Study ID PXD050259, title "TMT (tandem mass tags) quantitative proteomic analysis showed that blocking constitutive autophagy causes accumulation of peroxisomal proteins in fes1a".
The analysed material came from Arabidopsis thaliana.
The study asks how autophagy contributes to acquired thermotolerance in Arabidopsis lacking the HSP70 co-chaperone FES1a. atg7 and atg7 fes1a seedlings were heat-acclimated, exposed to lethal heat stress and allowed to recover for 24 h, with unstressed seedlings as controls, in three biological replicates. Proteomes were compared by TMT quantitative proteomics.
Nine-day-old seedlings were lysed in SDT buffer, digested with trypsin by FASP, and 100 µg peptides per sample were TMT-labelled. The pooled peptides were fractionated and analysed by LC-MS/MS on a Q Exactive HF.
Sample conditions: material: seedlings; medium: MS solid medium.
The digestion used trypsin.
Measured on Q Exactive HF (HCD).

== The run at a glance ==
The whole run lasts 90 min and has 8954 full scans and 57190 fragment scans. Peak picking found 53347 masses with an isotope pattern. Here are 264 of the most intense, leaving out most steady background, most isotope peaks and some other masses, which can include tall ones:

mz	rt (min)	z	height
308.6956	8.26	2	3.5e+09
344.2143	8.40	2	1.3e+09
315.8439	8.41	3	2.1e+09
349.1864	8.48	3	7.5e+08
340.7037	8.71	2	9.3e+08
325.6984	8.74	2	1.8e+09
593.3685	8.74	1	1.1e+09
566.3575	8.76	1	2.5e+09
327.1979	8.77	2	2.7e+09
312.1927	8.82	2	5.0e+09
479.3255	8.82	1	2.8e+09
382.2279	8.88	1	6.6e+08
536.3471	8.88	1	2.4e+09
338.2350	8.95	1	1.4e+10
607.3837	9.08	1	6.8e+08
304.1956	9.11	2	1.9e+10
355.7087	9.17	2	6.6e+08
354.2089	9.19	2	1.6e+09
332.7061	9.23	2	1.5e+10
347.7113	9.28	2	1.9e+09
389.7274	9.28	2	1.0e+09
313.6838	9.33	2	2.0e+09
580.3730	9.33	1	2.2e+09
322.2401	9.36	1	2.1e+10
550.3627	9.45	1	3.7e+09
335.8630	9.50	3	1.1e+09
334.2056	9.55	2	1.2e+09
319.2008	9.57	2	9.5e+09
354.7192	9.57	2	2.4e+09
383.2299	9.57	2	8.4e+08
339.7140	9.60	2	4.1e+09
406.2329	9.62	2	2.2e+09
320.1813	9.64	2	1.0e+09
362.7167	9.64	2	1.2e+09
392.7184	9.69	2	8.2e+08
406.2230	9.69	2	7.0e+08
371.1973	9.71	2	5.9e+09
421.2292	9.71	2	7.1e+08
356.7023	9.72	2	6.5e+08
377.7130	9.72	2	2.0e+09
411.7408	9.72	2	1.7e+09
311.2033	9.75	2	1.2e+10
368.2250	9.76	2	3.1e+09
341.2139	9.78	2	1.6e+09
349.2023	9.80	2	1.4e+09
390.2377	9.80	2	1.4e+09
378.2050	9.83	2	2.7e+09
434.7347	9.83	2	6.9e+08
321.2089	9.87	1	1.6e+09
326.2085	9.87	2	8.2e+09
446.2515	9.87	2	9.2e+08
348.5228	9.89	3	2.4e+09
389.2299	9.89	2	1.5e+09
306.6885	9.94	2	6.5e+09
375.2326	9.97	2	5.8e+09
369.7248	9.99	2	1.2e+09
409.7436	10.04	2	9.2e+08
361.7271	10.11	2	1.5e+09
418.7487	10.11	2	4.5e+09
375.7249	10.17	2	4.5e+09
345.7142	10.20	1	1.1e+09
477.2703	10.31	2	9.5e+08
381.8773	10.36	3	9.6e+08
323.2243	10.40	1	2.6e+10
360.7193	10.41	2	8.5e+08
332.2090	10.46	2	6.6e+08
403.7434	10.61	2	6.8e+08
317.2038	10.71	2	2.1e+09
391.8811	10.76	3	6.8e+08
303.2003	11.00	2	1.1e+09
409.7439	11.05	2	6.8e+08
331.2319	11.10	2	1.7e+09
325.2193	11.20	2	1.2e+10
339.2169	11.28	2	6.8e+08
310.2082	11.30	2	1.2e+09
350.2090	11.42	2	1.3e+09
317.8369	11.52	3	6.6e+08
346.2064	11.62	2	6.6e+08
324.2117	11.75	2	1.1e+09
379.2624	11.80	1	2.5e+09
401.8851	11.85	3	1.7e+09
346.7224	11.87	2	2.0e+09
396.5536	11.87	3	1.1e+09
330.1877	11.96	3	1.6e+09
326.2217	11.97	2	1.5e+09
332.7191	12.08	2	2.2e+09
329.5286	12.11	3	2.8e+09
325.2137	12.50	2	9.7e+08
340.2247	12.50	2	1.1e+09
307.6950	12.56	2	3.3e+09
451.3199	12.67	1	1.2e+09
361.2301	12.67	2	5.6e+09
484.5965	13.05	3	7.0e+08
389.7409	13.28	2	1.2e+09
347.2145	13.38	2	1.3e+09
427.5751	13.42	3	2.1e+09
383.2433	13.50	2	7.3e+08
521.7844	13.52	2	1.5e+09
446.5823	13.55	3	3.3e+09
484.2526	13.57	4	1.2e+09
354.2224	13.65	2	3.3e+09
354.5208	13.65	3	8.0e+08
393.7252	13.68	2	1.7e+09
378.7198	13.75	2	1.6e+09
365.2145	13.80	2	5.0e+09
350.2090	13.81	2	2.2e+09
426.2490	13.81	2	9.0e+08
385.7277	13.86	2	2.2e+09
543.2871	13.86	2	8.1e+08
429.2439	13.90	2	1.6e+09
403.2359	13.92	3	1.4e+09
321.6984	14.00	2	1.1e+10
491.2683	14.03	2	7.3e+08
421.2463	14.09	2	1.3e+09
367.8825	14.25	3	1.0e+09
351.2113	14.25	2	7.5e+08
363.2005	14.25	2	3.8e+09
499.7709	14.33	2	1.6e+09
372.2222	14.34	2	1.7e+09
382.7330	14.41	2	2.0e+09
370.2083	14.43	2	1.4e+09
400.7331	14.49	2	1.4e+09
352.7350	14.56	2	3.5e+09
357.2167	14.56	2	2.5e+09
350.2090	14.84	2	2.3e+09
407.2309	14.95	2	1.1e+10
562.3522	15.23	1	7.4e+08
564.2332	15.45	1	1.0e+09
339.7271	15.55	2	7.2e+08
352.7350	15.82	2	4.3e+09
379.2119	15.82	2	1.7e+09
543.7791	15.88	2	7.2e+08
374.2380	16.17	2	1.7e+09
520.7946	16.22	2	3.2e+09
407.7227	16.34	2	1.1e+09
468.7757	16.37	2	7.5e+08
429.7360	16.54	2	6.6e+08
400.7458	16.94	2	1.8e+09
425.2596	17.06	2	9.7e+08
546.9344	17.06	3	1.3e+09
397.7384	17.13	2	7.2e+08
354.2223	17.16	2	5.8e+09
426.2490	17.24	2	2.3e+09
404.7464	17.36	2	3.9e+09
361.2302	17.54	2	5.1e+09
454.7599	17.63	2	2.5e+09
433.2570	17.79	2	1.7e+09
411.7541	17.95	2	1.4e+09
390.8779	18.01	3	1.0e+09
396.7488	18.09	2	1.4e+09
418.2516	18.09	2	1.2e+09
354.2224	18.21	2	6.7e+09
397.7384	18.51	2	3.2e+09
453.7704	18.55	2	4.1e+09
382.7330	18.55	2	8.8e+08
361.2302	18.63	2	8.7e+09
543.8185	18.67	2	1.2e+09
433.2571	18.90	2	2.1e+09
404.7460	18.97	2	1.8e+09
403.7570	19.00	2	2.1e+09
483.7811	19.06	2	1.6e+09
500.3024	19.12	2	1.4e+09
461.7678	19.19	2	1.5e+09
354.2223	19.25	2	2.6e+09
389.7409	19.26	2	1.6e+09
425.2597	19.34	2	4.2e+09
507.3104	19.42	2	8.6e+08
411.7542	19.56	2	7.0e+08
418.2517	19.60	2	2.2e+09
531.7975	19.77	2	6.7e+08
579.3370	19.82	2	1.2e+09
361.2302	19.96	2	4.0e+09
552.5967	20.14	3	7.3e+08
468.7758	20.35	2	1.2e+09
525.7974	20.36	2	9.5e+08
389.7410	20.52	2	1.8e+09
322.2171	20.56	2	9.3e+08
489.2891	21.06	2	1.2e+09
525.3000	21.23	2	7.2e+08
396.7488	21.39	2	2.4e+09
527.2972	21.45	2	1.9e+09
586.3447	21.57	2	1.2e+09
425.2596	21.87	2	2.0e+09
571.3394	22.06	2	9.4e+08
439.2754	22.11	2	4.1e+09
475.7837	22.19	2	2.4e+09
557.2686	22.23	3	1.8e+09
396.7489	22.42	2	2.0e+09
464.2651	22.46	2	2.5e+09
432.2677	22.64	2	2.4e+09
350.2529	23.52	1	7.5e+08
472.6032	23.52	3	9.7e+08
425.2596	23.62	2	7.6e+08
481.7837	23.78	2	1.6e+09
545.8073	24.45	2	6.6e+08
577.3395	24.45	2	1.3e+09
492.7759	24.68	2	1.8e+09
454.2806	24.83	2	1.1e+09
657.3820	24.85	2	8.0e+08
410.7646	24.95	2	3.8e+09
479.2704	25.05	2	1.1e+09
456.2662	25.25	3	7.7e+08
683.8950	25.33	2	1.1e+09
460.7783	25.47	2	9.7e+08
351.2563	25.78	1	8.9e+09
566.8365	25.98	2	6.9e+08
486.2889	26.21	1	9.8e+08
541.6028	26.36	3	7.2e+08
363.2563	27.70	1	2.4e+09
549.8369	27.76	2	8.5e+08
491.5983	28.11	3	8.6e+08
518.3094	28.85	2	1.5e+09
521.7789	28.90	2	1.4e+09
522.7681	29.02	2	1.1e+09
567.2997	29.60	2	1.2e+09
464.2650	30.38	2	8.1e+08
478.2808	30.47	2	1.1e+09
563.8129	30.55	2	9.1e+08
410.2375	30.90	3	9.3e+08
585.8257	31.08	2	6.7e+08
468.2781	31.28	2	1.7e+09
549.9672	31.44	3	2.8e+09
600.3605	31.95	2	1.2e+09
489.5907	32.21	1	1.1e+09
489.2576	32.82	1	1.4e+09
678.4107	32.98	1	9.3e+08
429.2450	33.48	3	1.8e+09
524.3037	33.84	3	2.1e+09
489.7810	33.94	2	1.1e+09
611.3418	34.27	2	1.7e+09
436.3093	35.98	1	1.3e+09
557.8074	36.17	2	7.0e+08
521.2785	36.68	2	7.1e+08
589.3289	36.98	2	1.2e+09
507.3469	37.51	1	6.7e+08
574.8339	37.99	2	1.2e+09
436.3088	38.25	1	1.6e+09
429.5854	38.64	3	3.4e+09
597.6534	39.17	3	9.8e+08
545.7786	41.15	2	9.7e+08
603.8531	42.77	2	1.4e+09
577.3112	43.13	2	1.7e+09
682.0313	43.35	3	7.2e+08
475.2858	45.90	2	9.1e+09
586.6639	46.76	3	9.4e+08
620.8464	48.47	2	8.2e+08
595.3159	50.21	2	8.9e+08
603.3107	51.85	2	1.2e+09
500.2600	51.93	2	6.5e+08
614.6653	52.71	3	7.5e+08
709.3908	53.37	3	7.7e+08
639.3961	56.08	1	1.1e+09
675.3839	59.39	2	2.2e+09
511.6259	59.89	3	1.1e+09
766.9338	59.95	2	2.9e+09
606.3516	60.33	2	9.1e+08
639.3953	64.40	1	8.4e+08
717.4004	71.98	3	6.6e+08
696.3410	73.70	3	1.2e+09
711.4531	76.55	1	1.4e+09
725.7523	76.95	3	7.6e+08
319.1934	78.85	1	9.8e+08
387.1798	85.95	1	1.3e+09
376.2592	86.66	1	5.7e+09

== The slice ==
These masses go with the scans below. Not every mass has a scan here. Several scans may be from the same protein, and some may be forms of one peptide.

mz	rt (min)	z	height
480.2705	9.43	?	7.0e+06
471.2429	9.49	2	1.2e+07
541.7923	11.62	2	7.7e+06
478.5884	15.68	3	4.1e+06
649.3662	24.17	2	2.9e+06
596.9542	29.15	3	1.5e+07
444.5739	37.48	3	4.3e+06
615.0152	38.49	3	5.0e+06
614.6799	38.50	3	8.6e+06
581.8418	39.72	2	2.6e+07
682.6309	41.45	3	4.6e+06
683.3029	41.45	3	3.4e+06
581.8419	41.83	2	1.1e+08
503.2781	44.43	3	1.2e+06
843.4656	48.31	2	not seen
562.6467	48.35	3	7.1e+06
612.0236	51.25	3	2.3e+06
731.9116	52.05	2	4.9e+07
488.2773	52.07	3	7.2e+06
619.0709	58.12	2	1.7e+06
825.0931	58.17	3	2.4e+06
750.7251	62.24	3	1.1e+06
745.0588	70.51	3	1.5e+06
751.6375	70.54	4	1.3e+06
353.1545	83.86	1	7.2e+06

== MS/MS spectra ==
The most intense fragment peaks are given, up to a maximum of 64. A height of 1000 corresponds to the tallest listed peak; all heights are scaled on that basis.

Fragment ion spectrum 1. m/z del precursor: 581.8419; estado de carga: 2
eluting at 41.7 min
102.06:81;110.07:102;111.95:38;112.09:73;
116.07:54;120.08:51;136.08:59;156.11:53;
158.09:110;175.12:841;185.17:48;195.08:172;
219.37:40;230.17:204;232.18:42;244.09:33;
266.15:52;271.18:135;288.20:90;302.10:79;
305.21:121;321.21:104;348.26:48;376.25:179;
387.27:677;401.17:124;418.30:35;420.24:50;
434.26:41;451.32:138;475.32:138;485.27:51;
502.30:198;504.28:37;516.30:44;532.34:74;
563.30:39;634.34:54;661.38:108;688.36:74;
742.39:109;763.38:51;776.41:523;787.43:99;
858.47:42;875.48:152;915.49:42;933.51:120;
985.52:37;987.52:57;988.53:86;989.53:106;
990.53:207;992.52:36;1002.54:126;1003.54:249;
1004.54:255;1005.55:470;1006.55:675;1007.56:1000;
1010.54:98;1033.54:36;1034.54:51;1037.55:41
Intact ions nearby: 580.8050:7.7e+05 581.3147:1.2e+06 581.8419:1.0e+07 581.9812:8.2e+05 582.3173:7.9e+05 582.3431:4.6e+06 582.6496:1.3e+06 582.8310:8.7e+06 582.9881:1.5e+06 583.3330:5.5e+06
Top candidate: [TMTpro]-AVGEDVIR
Estimated probability: 99%
Labelled peaks: y1+ = 175.12, y3+ = 387.27, b5+ = 776.41, y4+ = 502.30, b1+ = 376.25, b6+ = 875.48, b2+ = 475.32, y2-NH3+ = 271.18, internal VGED = 401.17, tag ion = 305.21, y1-NH3+ = 158.09, b4+ = 661.38, y7+ = 787.43, y2+ = 288.20, imm(E) = 102.06, internal GED = 302.10, b3+ = 532.34, y6+ = 688.36, imm(R-NH3) = 112.09, y4-NH3+ = 485.27, a1+ = 348.26

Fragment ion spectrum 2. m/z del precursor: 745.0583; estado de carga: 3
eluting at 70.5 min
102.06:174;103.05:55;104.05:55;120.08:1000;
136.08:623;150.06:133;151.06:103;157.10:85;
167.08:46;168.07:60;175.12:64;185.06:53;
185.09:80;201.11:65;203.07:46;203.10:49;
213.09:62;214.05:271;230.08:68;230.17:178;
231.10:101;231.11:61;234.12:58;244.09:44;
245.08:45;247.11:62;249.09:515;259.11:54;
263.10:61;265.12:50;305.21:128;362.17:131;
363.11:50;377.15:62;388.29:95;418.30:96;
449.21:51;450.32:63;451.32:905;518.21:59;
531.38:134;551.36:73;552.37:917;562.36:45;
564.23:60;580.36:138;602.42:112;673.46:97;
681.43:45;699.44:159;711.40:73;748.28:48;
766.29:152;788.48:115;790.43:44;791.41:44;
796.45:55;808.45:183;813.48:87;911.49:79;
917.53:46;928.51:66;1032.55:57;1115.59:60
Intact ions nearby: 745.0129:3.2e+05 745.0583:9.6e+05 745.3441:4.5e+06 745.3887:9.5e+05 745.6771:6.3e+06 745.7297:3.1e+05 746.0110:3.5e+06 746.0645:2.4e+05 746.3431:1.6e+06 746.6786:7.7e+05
Top candidate: [TMTpro]-LIAADEDTYEPMEK[TMTpro]
Estimated probability: 99%
Labelled peaks: y1+ = 451.32, imm(Y) = 136.08, y4+ = 808.45, imm(E) = 102.06, y2+ = 580.36, b2+ = 531.38, tag ion = 305.21, b5+ = 788.48, b3+ = 602.42, b4+ = 673.46, b1+ = 418.30, y3+ = 711.40, b8-H2O+ = 1115.59, b7+ = 1032.55, imm(M) = 104.05, b6+ = 917.53

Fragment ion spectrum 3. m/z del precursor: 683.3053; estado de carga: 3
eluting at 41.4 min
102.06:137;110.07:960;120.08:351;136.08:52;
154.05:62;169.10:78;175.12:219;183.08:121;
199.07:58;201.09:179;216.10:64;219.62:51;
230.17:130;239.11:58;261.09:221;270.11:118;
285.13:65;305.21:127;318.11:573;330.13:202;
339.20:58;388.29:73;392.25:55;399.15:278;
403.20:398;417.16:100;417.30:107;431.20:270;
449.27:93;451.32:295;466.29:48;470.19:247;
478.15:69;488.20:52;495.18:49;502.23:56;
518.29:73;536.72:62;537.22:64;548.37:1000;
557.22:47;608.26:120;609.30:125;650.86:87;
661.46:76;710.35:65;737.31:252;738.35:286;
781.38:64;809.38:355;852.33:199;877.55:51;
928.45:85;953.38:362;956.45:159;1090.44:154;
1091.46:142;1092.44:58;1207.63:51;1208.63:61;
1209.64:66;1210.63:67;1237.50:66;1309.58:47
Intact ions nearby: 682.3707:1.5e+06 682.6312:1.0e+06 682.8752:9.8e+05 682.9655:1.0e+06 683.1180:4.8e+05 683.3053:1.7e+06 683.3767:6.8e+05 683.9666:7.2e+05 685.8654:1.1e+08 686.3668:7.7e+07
Top candidate: [TMTpro]-SGC[Carbamidomethyl]EAFHTDELC[Carbamidomethyl]C[Carbamidomethyl]R picked at isotope +2
Estimated probability: 90%
Labelled peaks: imm(H) = 110.07, y7+ = 953.38, b5+ = 809.38, imm(F) = 120.08, b4+ = 738.35, y5+ = 737.31, y1+ = 175.12, y6+ = 852.33, b6+ = 956.45, y8+ = 1090.44, imm(E) = 102.06, tag ion = 305.21, b3+ = 609.30, y4+ = 608.26, b2+ = 449.27, a6+ = 928.45, y3-NH3+ = 478.15, y9+ = 1237.50, a4+ = 710.35, y8-H2O++ isotope = 537.22, a5+ = 781.38, y8-H2O++ = 536.72, b1+ = 392.25, y3+ = 495.18, b9+ = 1309.58

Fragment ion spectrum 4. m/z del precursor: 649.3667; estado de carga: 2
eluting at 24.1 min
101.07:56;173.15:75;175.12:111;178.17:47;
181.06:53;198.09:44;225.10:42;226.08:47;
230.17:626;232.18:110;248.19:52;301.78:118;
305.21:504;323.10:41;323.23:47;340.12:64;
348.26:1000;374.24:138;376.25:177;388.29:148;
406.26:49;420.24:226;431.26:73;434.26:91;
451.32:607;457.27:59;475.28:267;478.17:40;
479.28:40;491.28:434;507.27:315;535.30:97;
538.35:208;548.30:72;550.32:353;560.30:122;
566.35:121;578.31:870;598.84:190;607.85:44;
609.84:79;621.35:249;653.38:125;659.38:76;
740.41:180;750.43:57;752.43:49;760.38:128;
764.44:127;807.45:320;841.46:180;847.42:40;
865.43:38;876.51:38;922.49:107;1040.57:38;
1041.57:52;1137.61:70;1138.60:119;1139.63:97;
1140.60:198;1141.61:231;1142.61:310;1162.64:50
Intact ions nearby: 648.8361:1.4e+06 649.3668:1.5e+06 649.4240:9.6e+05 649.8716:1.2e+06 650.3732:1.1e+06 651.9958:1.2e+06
Top candidate: [TMTpro]-AN[Deamidated]GPDSK[TMTpro]
Estimated probability: 99%
Labelled peaks: a1+ = 348.26, y1+ = 451.32, tag ion = 305.21, b2+ = 491.28, y5+ = 807.45, y2+ = 538.35, b1+ = 376.25, b5+ = 760.38, y3+ = 653.38, y6+ = 922.49, b3+ = 548.30, y4+ = 750.43, b6+ = 847.42

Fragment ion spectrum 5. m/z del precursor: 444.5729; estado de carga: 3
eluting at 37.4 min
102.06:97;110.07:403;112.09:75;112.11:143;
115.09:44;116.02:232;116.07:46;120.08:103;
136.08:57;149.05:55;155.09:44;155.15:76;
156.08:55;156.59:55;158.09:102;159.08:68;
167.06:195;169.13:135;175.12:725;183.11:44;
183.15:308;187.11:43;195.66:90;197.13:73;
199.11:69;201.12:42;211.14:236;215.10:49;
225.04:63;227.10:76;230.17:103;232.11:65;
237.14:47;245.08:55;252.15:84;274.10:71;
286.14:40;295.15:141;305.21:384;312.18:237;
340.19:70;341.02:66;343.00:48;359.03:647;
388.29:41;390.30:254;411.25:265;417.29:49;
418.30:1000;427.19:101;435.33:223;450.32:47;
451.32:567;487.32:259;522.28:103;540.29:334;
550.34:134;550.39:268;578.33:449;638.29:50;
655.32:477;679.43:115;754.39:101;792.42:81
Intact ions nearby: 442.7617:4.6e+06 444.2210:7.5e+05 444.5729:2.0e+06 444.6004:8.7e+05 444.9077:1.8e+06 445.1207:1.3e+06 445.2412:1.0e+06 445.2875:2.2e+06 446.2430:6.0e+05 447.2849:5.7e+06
Top candidate: [TMTpro]-LC[Carbamidomethyl]VDEVHR
Estimated probability: 99%
Labelled peaks: b1+ = 418.30, y1+ = 175.12, y5+ = 655.32, b2+ = 578.33, imm(H) = 110.07, tag ion = 305.21, y4+ = 540.29, y3+ = 411.25, a1+ = 390.30, y2+ = 312.18, y2-NH3+ = 295.15, a2+ = 550.34, y4-H2O+ = 522.28, y1-NH3+ = 158.09, y6+ = 754.39, imm(E) = 102.06, b4+ = 792.42, imm(R-NH3) = 112.09, y2++ = 156.59, internal DE = 245.08, y5-NH3+ = 638.29, internal VD = 215.10, internal VH = 237.14, internal VD-CO = 187.11

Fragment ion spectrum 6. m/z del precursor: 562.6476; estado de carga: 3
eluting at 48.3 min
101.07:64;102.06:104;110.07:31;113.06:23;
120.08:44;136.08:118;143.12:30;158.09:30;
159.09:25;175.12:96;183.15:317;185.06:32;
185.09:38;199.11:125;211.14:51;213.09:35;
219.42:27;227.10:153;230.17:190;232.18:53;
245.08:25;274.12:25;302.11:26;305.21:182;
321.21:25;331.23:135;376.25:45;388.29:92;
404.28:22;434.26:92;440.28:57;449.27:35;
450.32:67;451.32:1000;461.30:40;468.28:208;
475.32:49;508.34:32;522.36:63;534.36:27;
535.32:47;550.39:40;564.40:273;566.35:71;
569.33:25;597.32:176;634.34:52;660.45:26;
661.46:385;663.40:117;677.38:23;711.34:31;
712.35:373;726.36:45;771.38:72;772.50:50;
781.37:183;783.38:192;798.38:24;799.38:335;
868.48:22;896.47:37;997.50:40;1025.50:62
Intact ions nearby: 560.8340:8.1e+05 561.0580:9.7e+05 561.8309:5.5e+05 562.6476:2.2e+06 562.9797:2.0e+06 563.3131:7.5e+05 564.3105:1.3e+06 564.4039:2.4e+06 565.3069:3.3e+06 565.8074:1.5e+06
Top candidate: [TMTpro]-YEDSPEPIK[TMTpro]
Estimated probability: 95%
Labelled peaks: y1+ = 451.32, y3+ = 661.46, b3+ = 712.35, b4+ = 799.38, internal PI-CO = 183.15, y2+ = 564.40, b1+ = 468.28, b4-H2O+ = 781.37, tag ion = 305.21, b2+ = 597.32, internal PE = 227.10, y3++ = 331.23, internal PE-CO = 199.11, imm(Y) = 136.08, imm(E) = 102.06, a4+ = 771.38, a1+ = 440.28, internal PI = 211.14, y4-H2O+ = 772.50, internal SP = 185.09, a2+ = 569.33, internal ED = 245.08

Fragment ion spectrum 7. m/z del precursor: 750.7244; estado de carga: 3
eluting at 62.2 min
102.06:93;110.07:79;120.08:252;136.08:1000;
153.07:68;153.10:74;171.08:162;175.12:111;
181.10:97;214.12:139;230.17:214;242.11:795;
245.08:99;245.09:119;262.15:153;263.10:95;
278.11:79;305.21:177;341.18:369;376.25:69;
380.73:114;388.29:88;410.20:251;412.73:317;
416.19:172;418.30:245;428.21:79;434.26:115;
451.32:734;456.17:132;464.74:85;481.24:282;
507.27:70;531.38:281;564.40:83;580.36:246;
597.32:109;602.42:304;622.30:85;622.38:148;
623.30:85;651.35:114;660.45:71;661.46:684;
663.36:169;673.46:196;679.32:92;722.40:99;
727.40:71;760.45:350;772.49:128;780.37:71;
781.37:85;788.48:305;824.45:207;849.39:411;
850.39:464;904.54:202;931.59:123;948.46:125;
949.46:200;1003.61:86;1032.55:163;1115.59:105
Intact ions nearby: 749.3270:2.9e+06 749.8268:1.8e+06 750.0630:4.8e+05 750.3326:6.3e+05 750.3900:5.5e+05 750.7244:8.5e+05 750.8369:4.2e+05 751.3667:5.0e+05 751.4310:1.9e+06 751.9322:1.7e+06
Top candidate: [TMTpro]-LIAADEDTYEPM[Oxidation]EK[TMTpro] picked at isotope +1
Estimated probability: 99%
Labelled peaks: imm(Y) = 136.08, y1+ = 451.32, y4-CH4SO+ = 760.45, y4++ = 412.73, b5+ = 788.48, b3+ = 602.42, b2+ = 531.38, y2+ = 580.36, b1+ = 418.30, y4+ = 824.45, b4+ = 673.46, tag ion = 305.21, b7+ = 1032.55, y4-CH4SO++ = 380.73, b8-H2O+ = 1115.59, imm(E) = 102.06, y3+ = 727.40

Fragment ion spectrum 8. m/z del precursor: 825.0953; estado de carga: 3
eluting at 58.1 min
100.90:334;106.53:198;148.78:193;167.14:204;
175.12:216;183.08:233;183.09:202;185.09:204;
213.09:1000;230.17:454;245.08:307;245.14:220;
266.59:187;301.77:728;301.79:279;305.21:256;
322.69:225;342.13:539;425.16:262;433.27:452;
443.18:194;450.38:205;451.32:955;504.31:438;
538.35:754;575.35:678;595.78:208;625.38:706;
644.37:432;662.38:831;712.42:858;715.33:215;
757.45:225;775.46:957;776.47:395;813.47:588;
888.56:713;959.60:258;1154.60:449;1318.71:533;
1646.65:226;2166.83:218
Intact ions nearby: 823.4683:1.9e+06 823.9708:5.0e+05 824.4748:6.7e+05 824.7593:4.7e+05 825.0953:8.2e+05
Top candidate: [TMTpro]-QAASLLADEDPDETSSSK[TMTpro] picked at isotope +1
Estimated probability: 99%
Labelled peaks: internal DP = 213.09, b5+ = 775.46, y1+ = 451.32, y4+ = 712.42, b4+ = 662.38, y2+ = 538.35, b6+ = 888.56, y3+ = 625.38, b3+ = 575.35, y5+ = 813.47, internal EDP = 342.13, b10+ = 1318.71, b1+ = 433.27, y8+ = 1154.60, b2+ = 504.31, b4-H2O+ = 644.37, internal DE = 245.08, b7+ = 959.60, tag ion = 305.21, b5-H2O+ = 757.45, internal DP-CO = 185.09, internal PDET = 443.18

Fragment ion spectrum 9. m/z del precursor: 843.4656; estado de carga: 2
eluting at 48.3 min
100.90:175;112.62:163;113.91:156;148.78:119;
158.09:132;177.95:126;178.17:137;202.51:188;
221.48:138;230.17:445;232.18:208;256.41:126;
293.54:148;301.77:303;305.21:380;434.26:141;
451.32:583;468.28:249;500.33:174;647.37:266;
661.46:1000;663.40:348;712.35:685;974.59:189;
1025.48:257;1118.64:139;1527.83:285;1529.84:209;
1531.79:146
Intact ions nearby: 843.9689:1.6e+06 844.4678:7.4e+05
Top candidate: [TMTpro]-YEDSPEPIK[TMTpro]
Estimated probability: 45%
Labelled peaks: y3+ = 661.46, b3+ = 712.35, y1+ = 451.32, tag ion = 305.21, b6+ = 1025.48, b1+ = 468.28, y6+ = 974.59

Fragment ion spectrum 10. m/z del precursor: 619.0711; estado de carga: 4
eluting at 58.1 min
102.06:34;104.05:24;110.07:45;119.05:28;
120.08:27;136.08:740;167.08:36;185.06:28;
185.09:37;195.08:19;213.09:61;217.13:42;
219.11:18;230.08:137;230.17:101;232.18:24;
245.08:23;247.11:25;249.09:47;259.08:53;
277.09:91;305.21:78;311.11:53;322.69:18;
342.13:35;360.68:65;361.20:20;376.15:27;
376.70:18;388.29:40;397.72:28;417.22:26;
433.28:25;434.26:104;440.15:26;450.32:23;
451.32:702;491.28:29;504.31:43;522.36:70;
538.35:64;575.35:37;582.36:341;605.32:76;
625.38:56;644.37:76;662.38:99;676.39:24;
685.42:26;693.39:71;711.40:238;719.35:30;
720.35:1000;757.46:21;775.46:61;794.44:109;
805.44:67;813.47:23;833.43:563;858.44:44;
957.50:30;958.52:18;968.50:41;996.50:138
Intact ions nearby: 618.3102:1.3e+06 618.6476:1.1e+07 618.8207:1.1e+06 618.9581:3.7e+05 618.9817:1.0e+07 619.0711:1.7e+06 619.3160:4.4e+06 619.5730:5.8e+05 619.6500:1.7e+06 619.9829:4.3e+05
Top candidate: [TMTpro]-QAASLLADEDPDETSSSK[TMTpro] picked at isotope +1
Estimated probability: 99%
Labelled peaks: y1+ = 451.32, b4+ = 662.38, tag ion = 305.21, b4-H2O+ = 644.37, y2+ = 538.35, b5+ = 775.46, y3+ = 625.38, b2+ = 504.31, b3+ = 575.35, imm(E) = 102.06, b1+ = 433.28, y5+ = 813.47, b5-H2O+ = 757.46

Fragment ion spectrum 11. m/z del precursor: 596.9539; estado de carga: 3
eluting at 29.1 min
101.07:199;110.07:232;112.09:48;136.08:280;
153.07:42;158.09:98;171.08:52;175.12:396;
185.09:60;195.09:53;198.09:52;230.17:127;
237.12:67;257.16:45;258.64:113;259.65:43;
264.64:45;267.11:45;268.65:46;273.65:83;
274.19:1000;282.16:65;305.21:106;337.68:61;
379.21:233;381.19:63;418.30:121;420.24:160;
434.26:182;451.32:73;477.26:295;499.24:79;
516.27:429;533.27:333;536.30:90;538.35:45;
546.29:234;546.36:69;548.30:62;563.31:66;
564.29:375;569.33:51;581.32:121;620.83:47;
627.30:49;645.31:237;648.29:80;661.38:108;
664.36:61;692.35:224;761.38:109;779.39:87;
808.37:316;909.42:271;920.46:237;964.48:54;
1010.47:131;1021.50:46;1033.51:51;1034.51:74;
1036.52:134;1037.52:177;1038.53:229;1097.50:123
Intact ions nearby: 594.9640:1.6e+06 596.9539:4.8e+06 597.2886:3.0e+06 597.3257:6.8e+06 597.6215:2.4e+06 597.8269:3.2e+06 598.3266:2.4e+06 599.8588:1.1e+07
Top candidate: [TMTpro]-DGSQSTTYEHGFR
Estimated probability: 99%
Labelled peaks: y4+ = 516.27, y1+ = 175.12, b3+ = 564.29, y6+ = 808.37, b2+ = 477.26, imm(Y) = 136.08, y7+ = 909.42, y5+ = 645.31, b3-H2O+ = 546.29, y3+ = 379.21, imm(H) = 110.07, b4+ = 692.35, imm(Q) = 101.07, b1+ = 420.24, y8+ = 1010.47, y9+ = 1097.50, y4++ = 258.64, b5-H2O+ = 761.38, tag ion = 305.21, y1-NH3+ = 158.09, a3+ = 536.30, b5+ = 779.39, y4-NH3+ = 499.24, a4+ = 664.36, internal HG = 195.09, y5-H2O+ = 627.30, imm(R-NH3) = 112.09, internal EH = 267.11

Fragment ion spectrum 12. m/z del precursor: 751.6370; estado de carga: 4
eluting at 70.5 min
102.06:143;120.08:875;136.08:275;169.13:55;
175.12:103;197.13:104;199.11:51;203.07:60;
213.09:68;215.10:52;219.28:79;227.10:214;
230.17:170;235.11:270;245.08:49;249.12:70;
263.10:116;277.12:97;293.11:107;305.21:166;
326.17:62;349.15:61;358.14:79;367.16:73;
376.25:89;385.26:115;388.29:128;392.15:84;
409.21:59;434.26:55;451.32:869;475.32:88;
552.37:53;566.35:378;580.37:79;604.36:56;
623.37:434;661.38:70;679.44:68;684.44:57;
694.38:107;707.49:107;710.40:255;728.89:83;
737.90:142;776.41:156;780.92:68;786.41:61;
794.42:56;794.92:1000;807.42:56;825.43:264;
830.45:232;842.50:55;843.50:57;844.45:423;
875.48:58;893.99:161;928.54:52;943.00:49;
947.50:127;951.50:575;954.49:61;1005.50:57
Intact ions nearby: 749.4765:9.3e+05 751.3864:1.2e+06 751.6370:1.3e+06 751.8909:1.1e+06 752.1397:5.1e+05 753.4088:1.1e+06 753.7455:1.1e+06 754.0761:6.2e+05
Top candidate: [TMTpro]-AVGEDVIRNESNVVDFEDSGDK[TMTpro] picked at isotope +1
Estimated probability: 99%
Labelled peaks: b12++ = 794.92, imm(F) = 120.08, y1+ = 451.32, b15++ = 951.50, y3+ = 623.37, b13++ = 844.45, y2+ = 566.35, internal DF-CO = 235.11, y5+ = 825.43, y4+ = 710.40, tag ion = 305.21, b14++ = 893.99, b5+ = 776.41, imm(E) = 102.06, b11++ = 737.90, internal DF = 263.10, b10++ = 694.38, internal FE = 277.12, b1+ = 376.25, b2+ = 475.32, internal DFE = 392.15, b11-H2O++ = 728.89, internal FE-CO = 249.12, b4+ = 661.38, b12-NH3++ = 786.41, internal DS = 203.07, b6+ = 875.48, y5-H2O+ = 807.42, internal DV = 215.10, internal ED = 245.08

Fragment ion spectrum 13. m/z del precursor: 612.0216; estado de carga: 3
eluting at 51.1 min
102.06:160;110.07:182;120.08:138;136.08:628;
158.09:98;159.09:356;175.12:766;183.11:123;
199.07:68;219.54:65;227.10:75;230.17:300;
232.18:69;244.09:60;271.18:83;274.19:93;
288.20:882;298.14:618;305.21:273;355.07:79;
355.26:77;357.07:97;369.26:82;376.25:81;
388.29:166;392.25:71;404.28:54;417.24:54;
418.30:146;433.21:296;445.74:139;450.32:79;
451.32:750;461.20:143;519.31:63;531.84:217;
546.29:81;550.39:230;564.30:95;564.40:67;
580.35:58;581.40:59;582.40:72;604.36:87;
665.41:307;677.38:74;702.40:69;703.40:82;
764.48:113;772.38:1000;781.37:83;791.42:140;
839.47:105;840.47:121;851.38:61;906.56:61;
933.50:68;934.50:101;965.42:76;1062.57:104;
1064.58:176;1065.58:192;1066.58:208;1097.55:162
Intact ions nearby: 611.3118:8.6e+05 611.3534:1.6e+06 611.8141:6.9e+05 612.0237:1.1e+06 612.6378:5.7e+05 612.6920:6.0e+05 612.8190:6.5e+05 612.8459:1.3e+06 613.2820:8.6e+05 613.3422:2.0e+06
Top candidate: [TMTpro]-K[TMTpro]PIDPEEELR
Estimated probability: 99%
Labelled peaks: y6+ = 772.38, y2+ = 288.20, y1+ = 175.12, tag ion = 305.21, b4++ = 531.84, y9+ = 1097.55, imm(E) = 102.06, y1-NH3+ = 158.09, y2-NH3+ = 271.18, b1++ = 369.26, y4+ = 546.29, y3+ = 417.24

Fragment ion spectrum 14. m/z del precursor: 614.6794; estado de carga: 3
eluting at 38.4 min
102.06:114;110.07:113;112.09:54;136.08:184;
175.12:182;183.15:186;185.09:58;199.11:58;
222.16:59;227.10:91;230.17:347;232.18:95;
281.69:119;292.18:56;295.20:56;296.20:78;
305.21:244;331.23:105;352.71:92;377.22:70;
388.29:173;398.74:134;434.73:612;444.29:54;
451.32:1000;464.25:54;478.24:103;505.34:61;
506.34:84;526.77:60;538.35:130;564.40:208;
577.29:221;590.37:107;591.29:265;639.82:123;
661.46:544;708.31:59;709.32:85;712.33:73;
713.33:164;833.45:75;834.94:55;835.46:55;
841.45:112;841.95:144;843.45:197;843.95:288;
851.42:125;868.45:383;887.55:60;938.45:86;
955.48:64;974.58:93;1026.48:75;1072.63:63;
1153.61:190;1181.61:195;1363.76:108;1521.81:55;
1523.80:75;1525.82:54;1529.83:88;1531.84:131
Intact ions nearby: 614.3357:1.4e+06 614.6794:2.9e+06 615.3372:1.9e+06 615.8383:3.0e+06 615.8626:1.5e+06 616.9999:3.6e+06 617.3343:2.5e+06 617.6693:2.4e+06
Compared with scan 6, the neutral mass is about 156.10 Da heavier. Shared peaks include that scan's y1+, y2+, y3+ and y3++. Shifted by that mass: that scan's b3+ to 868.45 (b4+ here), b4+ to 955.48 (b5+ here).
Top candidate: [TMTpro]-RYEDSPEPIK[TMTpro]
Estimated probability: 99%
Labelled peaks: y1+ = 451.32, b4++ = 434.73, y3+ = 661.46, b4+ = 868.45, b7++ = 591.29, tag ion = 305.21, y2+ = 564.40, imm(Y) = 136.08, b4-NH3+ = 851.42, b8++ = 639.82, imm(E) = 102.06, y3++ = 331.23, b5++ = 478.24, y6+ = 974.58, internal PE = 227.10, b5-NH3+ = 938.45, b3++ = 377.22, b5+ = 955.48, b6++ = 526.77, y5+ = 887.55, internal PE-CO = 199.11, internal SP = 185.09, imm(R-NH3) = 112.09

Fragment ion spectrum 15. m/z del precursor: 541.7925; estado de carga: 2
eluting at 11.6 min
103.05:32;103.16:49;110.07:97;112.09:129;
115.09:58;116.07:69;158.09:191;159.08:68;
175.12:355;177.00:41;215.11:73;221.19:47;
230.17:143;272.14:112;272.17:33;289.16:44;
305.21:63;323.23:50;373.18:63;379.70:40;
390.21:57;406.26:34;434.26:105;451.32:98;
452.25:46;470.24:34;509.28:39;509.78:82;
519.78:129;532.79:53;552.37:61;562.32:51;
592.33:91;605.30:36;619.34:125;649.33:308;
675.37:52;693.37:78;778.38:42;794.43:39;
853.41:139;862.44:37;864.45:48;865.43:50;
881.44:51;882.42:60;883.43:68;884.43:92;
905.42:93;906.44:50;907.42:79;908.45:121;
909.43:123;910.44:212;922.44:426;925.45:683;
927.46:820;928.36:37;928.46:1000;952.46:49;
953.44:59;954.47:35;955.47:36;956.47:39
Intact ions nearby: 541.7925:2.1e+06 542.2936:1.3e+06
Top candidate: [TMTpro]-EGTTTGGR
Estimated probability: 99%
Labelled peaks: y1+ = 175.12, y7+ = 649.33, y1-NH3+ = 158.09, imm(R-NH3) = 112.09, y3-NH3+ = 272.14, b1+ = 434.26, b3+ = 592.33, b4+ = 693.37, y2-NH3+ = 215.11, y4-NH3+ = 373.18, tag ion = 305.21, y4+ = 390.21, precursor-H2O++ = 532.79, b4-H2O+ = 675.37, y3+ = 289.16, b5+ = 794.43, a1+ = 406.26

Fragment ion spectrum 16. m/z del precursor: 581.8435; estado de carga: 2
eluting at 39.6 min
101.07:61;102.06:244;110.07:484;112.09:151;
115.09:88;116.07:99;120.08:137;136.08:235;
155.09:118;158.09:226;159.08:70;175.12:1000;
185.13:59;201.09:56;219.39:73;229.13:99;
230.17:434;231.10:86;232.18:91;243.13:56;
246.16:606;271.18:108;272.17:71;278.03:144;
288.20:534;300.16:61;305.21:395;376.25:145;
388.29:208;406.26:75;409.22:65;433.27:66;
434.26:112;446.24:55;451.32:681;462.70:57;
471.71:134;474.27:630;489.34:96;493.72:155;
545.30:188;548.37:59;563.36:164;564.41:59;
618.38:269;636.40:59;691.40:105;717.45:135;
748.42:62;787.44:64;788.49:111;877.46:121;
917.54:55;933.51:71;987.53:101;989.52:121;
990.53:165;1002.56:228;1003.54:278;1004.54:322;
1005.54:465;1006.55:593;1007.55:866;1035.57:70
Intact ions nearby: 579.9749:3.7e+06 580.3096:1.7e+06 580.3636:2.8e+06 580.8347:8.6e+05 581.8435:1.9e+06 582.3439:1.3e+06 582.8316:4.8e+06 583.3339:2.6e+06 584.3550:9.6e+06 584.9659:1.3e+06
Top candidate: [TMTpro]-AIEVAEAR
Estimated probability: 95%
Labelled peaks: y1+ = 175.12, y2+ = 246.16, tag ion = 305.21, b3+ = 618.38, imm(E) = 102.06, y1-NH3+ = 158.09, y5+ = 545.30, imm(R-NH3) = 112.09, b1+ = 376.25, b4+ = 717.45, b5+ = 788.49, y2-NH3+ = 229.13, b2+ = 489.34, y7+ = 787.44, internal EVA = 300.16, y4+ = 446.24
Probable co-eluting peptide: [TMTpro]-TGLDGEIR, 2+, precursor 582.83. Ions: y2+ = 288.20, y4+ = 474.27, b4+ = 691.40, b5+ = 748.42, b6+ = 877.46

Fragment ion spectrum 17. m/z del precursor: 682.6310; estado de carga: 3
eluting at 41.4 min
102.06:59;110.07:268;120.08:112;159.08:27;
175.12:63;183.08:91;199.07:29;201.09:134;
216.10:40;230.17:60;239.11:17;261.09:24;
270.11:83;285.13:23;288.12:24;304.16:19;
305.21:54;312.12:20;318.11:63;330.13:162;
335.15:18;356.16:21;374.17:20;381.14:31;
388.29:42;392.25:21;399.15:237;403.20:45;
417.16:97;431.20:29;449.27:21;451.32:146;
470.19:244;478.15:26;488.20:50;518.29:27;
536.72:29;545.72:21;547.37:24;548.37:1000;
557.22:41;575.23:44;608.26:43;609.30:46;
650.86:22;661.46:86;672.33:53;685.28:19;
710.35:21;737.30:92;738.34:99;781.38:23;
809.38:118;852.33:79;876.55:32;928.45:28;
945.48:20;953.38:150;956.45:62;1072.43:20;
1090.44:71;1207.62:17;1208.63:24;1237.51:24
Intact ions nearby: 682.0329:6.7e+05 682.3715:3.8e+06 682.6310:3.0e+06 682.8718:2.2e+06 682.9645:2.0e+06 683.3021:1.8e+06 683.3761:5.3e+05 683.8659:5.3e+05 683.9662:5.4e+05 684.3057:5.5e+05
Top candidate: [TMTpro]-SGC[Carbamidomethyl]EAFHTDELC[Carbamidomethyl]C[Carbamidomethyl]R
Estimated probability: 99%
Labelled peaks: imm(H) = 110.07, y7+ = 953.38, b5+ = 809.38, imm(F) = 120.08, b4+ = 738.34, y5+ = 737.30, y6+ = 852.33, y8+ = 1090.44, y1+ = 175.12, b6+ = 956.45, imm(E) = 102.06, tag ion = 305.21, b3+ = 609.30, y4+ = 608.26, y8-H2O++ = 536.72, a6+ = 928.45, y3-NH3+ = 478.15, y9+ = 1237.51, a5+ = 781.38, y8++ = 545.72, b2+ = 449.27, a4+ = 710.35, b1+ = 392.25, y8-H2O+ = 1072.43, y2+ = 335.15

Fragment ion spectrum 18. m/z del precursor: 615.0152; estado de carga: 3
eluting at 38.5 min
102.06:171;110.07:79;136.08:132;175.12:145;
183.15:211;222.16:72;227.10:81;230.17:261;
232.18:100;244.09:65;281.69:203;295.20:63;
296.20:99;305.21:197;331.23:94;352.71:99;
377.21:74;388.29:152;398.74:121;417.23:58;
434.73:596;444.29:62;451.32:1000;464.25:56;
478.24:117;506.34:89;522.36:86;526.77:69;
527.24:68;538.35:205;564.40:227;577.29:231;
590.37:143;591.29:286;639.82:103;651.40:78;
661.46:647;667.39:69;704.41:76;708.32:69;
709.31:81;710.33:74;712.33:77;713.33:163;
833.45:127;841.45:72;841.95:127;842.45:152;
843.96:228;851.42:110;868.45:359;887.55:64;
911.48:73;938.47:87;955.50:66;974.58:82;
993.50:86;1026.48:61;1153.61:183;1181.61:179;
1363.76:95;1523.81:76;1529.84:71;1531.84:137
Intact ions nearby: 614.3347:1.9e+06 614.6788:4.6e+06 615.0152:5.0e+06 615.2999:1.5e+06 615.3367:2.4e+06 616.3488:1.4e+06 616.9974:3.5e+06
Top candidate: [TMTpro]-RYEDSPEPIK[TMTpro] picked at isotope +1
Estimated probability: 99%
Labelled peaks: y1+ = 451.32, y3+ = 661.46, b4++ = 434.73, b4+ = 868.45, b7++ = 591.29, y2+ = 564.40, tag ion = 305.21, imm(E) = 102.06, imm(Y) = 136.08, b5++ = 478.24, b4-NH3+ = 851.42, b8++ = 639.82, y3++ = 331.23, y6+ = 974.58, internal PE = 227.10, b3++ = 377.21, b6++ = 526.77, y5+ = 887.55

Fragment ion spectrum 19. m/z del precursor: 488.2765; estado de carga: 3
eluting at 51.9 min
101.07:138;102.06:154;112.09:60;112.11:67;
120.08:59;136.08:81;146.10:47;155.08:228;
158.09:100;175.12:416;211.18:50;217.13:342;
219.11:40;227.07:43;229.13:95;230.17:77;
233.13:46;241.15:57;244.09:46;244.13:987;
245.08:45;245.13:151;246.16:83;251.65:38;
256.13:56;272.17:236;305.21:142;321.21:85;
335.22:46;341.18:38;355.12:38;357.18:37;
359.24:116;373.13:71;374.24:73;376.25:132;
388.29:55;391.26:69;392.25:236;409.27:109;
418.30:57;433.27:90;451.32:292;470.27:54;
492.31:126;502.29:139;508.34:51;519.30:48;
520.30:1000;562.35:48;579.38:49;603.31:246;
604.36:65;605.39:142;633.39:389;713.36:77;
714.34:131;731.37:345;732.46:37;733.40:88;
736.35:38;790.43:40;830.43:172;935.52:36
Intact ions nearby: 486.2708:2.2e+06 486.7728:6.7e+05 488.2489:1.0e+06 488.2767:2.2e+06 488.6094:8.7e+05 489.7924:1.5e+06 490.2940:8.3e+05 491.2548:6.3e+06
Top candidate: [TMTpro]-SQIVQDELAR
Estimated probability: 99%
Labelled peaks: b2+ = 520.30, y1+ = 175.12, b3+ = 633.39, y6+ = 731.37, y5+ = 603.31, b1+ = 392.25, y7+ = 830.43, imm(E) = 102.06, tag ion = 305.21, a3+ = 605.39, b2-H2O+ = 502.29, imm(Q) = 101.07, y6-NH3+ = 714.34, a2+ = 492.31, y3+ = 359.24, y1-NH3+ = 158.09, y2-NH3+ = 229.13, y2+ = 246.16, y6-H2O+ = 713.36, internal QDE = 373.13, imm(R-NH3) = 112.09, y4-H2O+ = 470.27, internal QD = 244.09, internal DE = 245.08, internal DE-H2O = 227.07, internal QDE-H2O = 355.12, y6-H2O++ = 357.18, b4+ = 732.46

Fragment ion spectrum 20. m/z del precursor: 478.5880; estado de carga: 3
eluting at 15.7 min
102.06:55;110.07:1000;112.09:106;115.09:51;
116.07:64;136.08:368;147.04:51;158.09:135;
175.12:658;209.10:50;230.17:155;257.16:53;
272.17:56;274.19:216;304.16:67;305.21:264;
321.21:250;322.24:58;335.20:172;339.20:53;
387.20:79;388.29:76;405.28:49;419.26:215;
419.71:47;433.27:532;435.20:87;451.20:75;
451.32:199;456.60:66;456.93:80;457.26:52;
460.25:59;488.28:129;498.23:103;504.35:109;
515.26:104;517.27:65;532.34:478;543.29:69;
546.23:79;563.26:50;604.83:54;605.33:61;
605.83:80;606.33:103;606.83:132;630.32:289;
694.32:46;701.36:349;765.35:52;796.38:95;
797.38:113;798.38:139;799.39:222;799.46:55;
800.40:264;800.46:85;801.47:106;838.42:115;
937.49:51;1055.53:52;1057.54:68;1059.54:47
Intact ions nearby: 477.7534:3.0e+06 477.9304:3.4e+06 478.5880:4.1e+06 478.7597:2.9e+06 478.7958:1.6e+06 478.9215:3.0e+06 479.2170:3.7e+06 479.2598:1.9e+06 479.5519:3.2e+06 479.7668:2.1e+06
Top candidate: [TMTpro]-QVHASM[Oxidation]GEVR
Estimated probability: 99%
Labelled peaks: imm(H) = 110.07, y1+ = 175.12, b1+ = 433.27, b2+ = 532.34, y7-CH4SO+ = 701.36, b9++ = 630.32, tag ion = 305.21, y2+ = 274.19, b3++ = 335.20, y1-NH3+ = 158.09, y8-CH4SO+ = 838.42, a2+ = 504.35, imm(R-NH3) = 112.09, y5-CH4SO+ = 543.29, y4+ = 460.25, imm(E) = 102.06, y2-NH3+ = 257.16, y7+ = 765.35, y9-CH4SO+ = 937.49, internal HA = 209.10, a1+ = 405.28, y6+ = 694.32

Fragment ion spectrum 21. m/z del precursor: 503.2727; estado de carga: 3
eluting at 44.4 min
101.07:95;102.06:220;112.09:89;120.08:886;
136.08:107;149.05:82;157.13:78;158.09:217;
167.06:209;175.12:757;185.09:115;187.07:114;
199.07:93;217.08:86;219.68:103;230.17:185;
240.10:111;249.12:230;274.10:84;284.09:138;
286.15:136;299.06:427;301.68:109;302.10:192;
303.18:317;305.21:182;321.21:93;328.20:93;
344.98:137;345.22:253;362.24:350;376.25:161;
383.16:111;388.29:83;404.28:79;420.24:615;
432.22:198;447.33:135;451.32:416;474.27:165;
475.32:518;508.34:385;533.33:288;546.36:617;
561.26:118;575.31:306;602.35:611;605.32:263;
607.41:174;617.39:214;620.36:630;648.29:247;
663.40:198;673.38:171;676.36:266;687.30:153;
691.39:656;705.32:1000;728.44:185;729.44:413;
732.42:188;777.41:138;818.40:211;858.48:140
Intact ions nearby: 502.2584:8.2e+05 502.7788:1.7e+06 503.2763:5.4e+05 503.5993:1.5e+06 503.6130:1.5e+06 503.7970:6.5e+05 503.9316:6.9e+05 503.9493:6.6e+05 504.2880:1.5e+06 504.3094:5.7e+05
Top candidate: [TMTpro]-GQDAEQSLLSR
Estimated probability: 90%
Labelled peaks: y1+ = 175.12, b1+ = 362.24, b4+ = 676.36, b3+ = 605.32, imm(E) = 102.06, y1-NH3+ = 158.09, tag ion = 305.21, imm(Q) = 101.07, imm(R-NH3) = 112.09

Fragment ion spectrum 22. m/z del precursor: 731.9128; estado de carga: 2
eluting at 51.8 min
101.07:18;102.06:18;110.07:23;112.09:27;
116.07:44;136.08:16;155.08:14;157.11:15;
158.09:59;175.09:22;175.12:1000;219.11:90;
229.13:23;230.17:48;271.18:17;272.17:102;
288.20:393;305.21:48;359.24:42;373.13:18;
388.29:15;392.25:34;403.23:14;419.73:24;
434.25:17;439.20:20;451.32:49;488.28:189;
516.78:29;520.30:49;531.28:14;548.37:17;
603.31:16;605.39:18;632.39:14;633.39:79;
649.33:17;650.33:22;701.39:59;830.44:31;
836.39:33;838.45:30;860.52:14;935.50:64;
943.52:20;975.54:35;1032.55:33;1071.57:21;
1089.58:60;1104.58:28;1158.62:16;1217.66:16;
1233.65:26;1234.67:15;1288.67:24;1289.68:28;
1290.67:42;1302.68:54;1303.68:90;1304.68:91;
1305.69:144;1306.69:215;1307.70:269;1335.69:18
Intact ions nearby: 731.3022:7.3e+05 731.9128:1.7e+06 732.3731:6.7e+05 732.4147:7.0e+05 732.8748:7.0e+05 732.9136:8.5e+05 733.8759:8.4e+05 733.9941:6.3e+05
Same neutral mass as scan 19, in a different charge state and at about the same time. Recurring here: scan 19's b1+, b2+, b3+, y1+, y3+, y5+ and y7+.
Top candidate: [TMTpro]-SQIVQDELAR
Estimated probability: 99%
Labelled peaks: y1+ = 175.12, y4+ = 488.28, b3+ = 633.39, y1-NH3+ = 158.09, b2+ = 520.30, tag ion = 305.21, y3+ = 359.24, b6+ = 975.54, b1+ = 392.25, y7+ = 830.44, b7+ = 1104.58, imm(R-NH3) = 112.09, y2-NH3+ = 229.13, y9+ = 1071.57, y8+ = 943.52, a3+ = 605.39, imm(E) = 102.06, internal QDE = 373.13, imm(Q) = 101.07, y5+ = 603.31, b8+ = 1217.66, y1-H2O+ = 157.11, b5+ = 860.52

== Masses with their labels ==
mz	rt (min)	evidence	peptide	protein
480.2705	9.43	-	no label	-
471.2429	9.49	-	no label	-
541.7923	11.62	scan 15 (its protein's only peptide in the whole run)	[TMTpro]-EGTTTGGR	F13I12.120 (rests on one peptide)
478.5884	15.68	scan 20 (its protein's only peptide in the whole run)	[TMTpro]-QVHASM[Oxidation]GEVR	SRK2B (rests on one peptide)
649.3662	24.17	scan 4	[TMTpro]-AN[Deamidated]GPDSK[TMTpro]	DRP2A
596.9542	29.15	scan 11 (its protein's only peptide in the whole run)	[TMTpro]-DGSQSTTYEHGFR	TMN7 (rests on one peptide)
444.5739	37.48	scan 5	[TMTpro]-LC[Carbamidomethyl]VDEVHR	DRP2A (or a close relative)
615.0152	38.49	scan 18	[TMTpro]-RYEDSPEPIK[TMTpro] picked at isotope +1	hypothetical protein (A0A178W9B3)
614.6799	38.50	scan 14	[TMTpro]-RYEDSPEPIK[TMTpro]	hypothetical protein (A0A178W9B3)
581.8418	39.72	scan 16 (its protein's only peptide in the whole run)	[TMTpro]-AIEVAEAR	INVB (rests on one peptide)
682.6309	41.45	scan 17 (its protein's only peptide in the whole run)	[TMTpro]-SGC[Carbamidomethyl]EAFHTDELC[Carbamidomethyl]C[Carbamidomethyl]R	Pathogenesis-related thaumatin superfamily protein (A0A1P8B068) (rests on one peptide)
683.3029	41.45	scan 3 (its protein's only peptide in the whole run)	[TMTpro]-SGC[Carbamidomethyl]EAFHTDELC[Carbamidomethyl]C[Carbamidomethyl]R picked at isotope +2	Pathogenesis-related thaumatin superfamily protein (A0A1P8B068) (rests on one peptide)
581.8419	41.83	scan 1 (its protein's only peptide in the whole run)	[TMTpro]-AVGEDVIR	ZEP (rests on one peptide)
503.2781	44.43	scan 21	[TMTpro]-GQDAEQSLLSR	DRP2A
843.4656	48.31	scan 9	[TMTpro]-YEDSPEPIK[TMTpro] (only a guess)	hypothetical protein (A0A178W9B3), if the peptide is right
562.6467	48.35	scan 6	[TMTpro]-YEDSPEPIK[TMTpro]	hypothetical protein (A0A178W9B3)
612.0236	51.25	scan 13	[TMTpro]-K[TMTpro]PIDPEEELR	DRP2A
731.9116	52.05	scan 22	[TMTpro]-SQIVQDELAR	DRP2A (or a close relative)
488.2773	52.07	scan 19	[TMTpro]-SQIVQDELAR	DRP2A (or a close relative)
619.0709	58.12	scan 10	[TMTpro]-QAASLLADEDPDETSSSK[TMTpro] picked at isotope +1	DRP2A
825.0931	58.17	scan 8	[TMTpro]-QAASLLADEDPDETSSSK[TMTpro] picked at isotope +1	DRP2A
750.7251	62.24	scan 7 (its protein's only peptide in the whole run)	[TMTpro]-LIAADEDTYEPM[Oxidation]EK[TMTpro] picked at isotope +1	RBOHD (rests on one peptide)
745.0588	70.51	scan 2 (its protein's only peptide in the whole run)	[TMTpro]-LIAADEDTYEPMEK[TMTpro]	RBOHD (rests on one peptide)
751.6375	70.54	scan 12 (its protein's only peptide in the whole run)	[TMTpro]-AVGEDVIRNESNVVDFEDSGDK[TMTpro] picked at isotope +1	ZEP (rests on one peptide)
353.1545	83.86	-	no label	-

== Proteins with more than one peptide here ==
- Scans 1 and 12: 2 peptides of Zeaxanthin epoxidase, chloroplastic (ZEP, Q9FGC7). These scans cover residues 202-223 of its 667 residues.
- Scans 4, 5, 8, 10, 13, 19, 21 and 22: 6 peptides of Dynamin-2A (DRP2A, Q9SE83). These scans cover residues 16-33, 313-322, 427-434, 520-530, 644-650 and 722-731 of its 914 residues. 2 of the peptides could also come from a close relative.
- Scans 6, 14 and 18: 2 peptides of hypothetical protein (At1g14950, A0A178W9B3). These scans cover residues 123-132 of its 155 residues. Scan 9 may belong here too.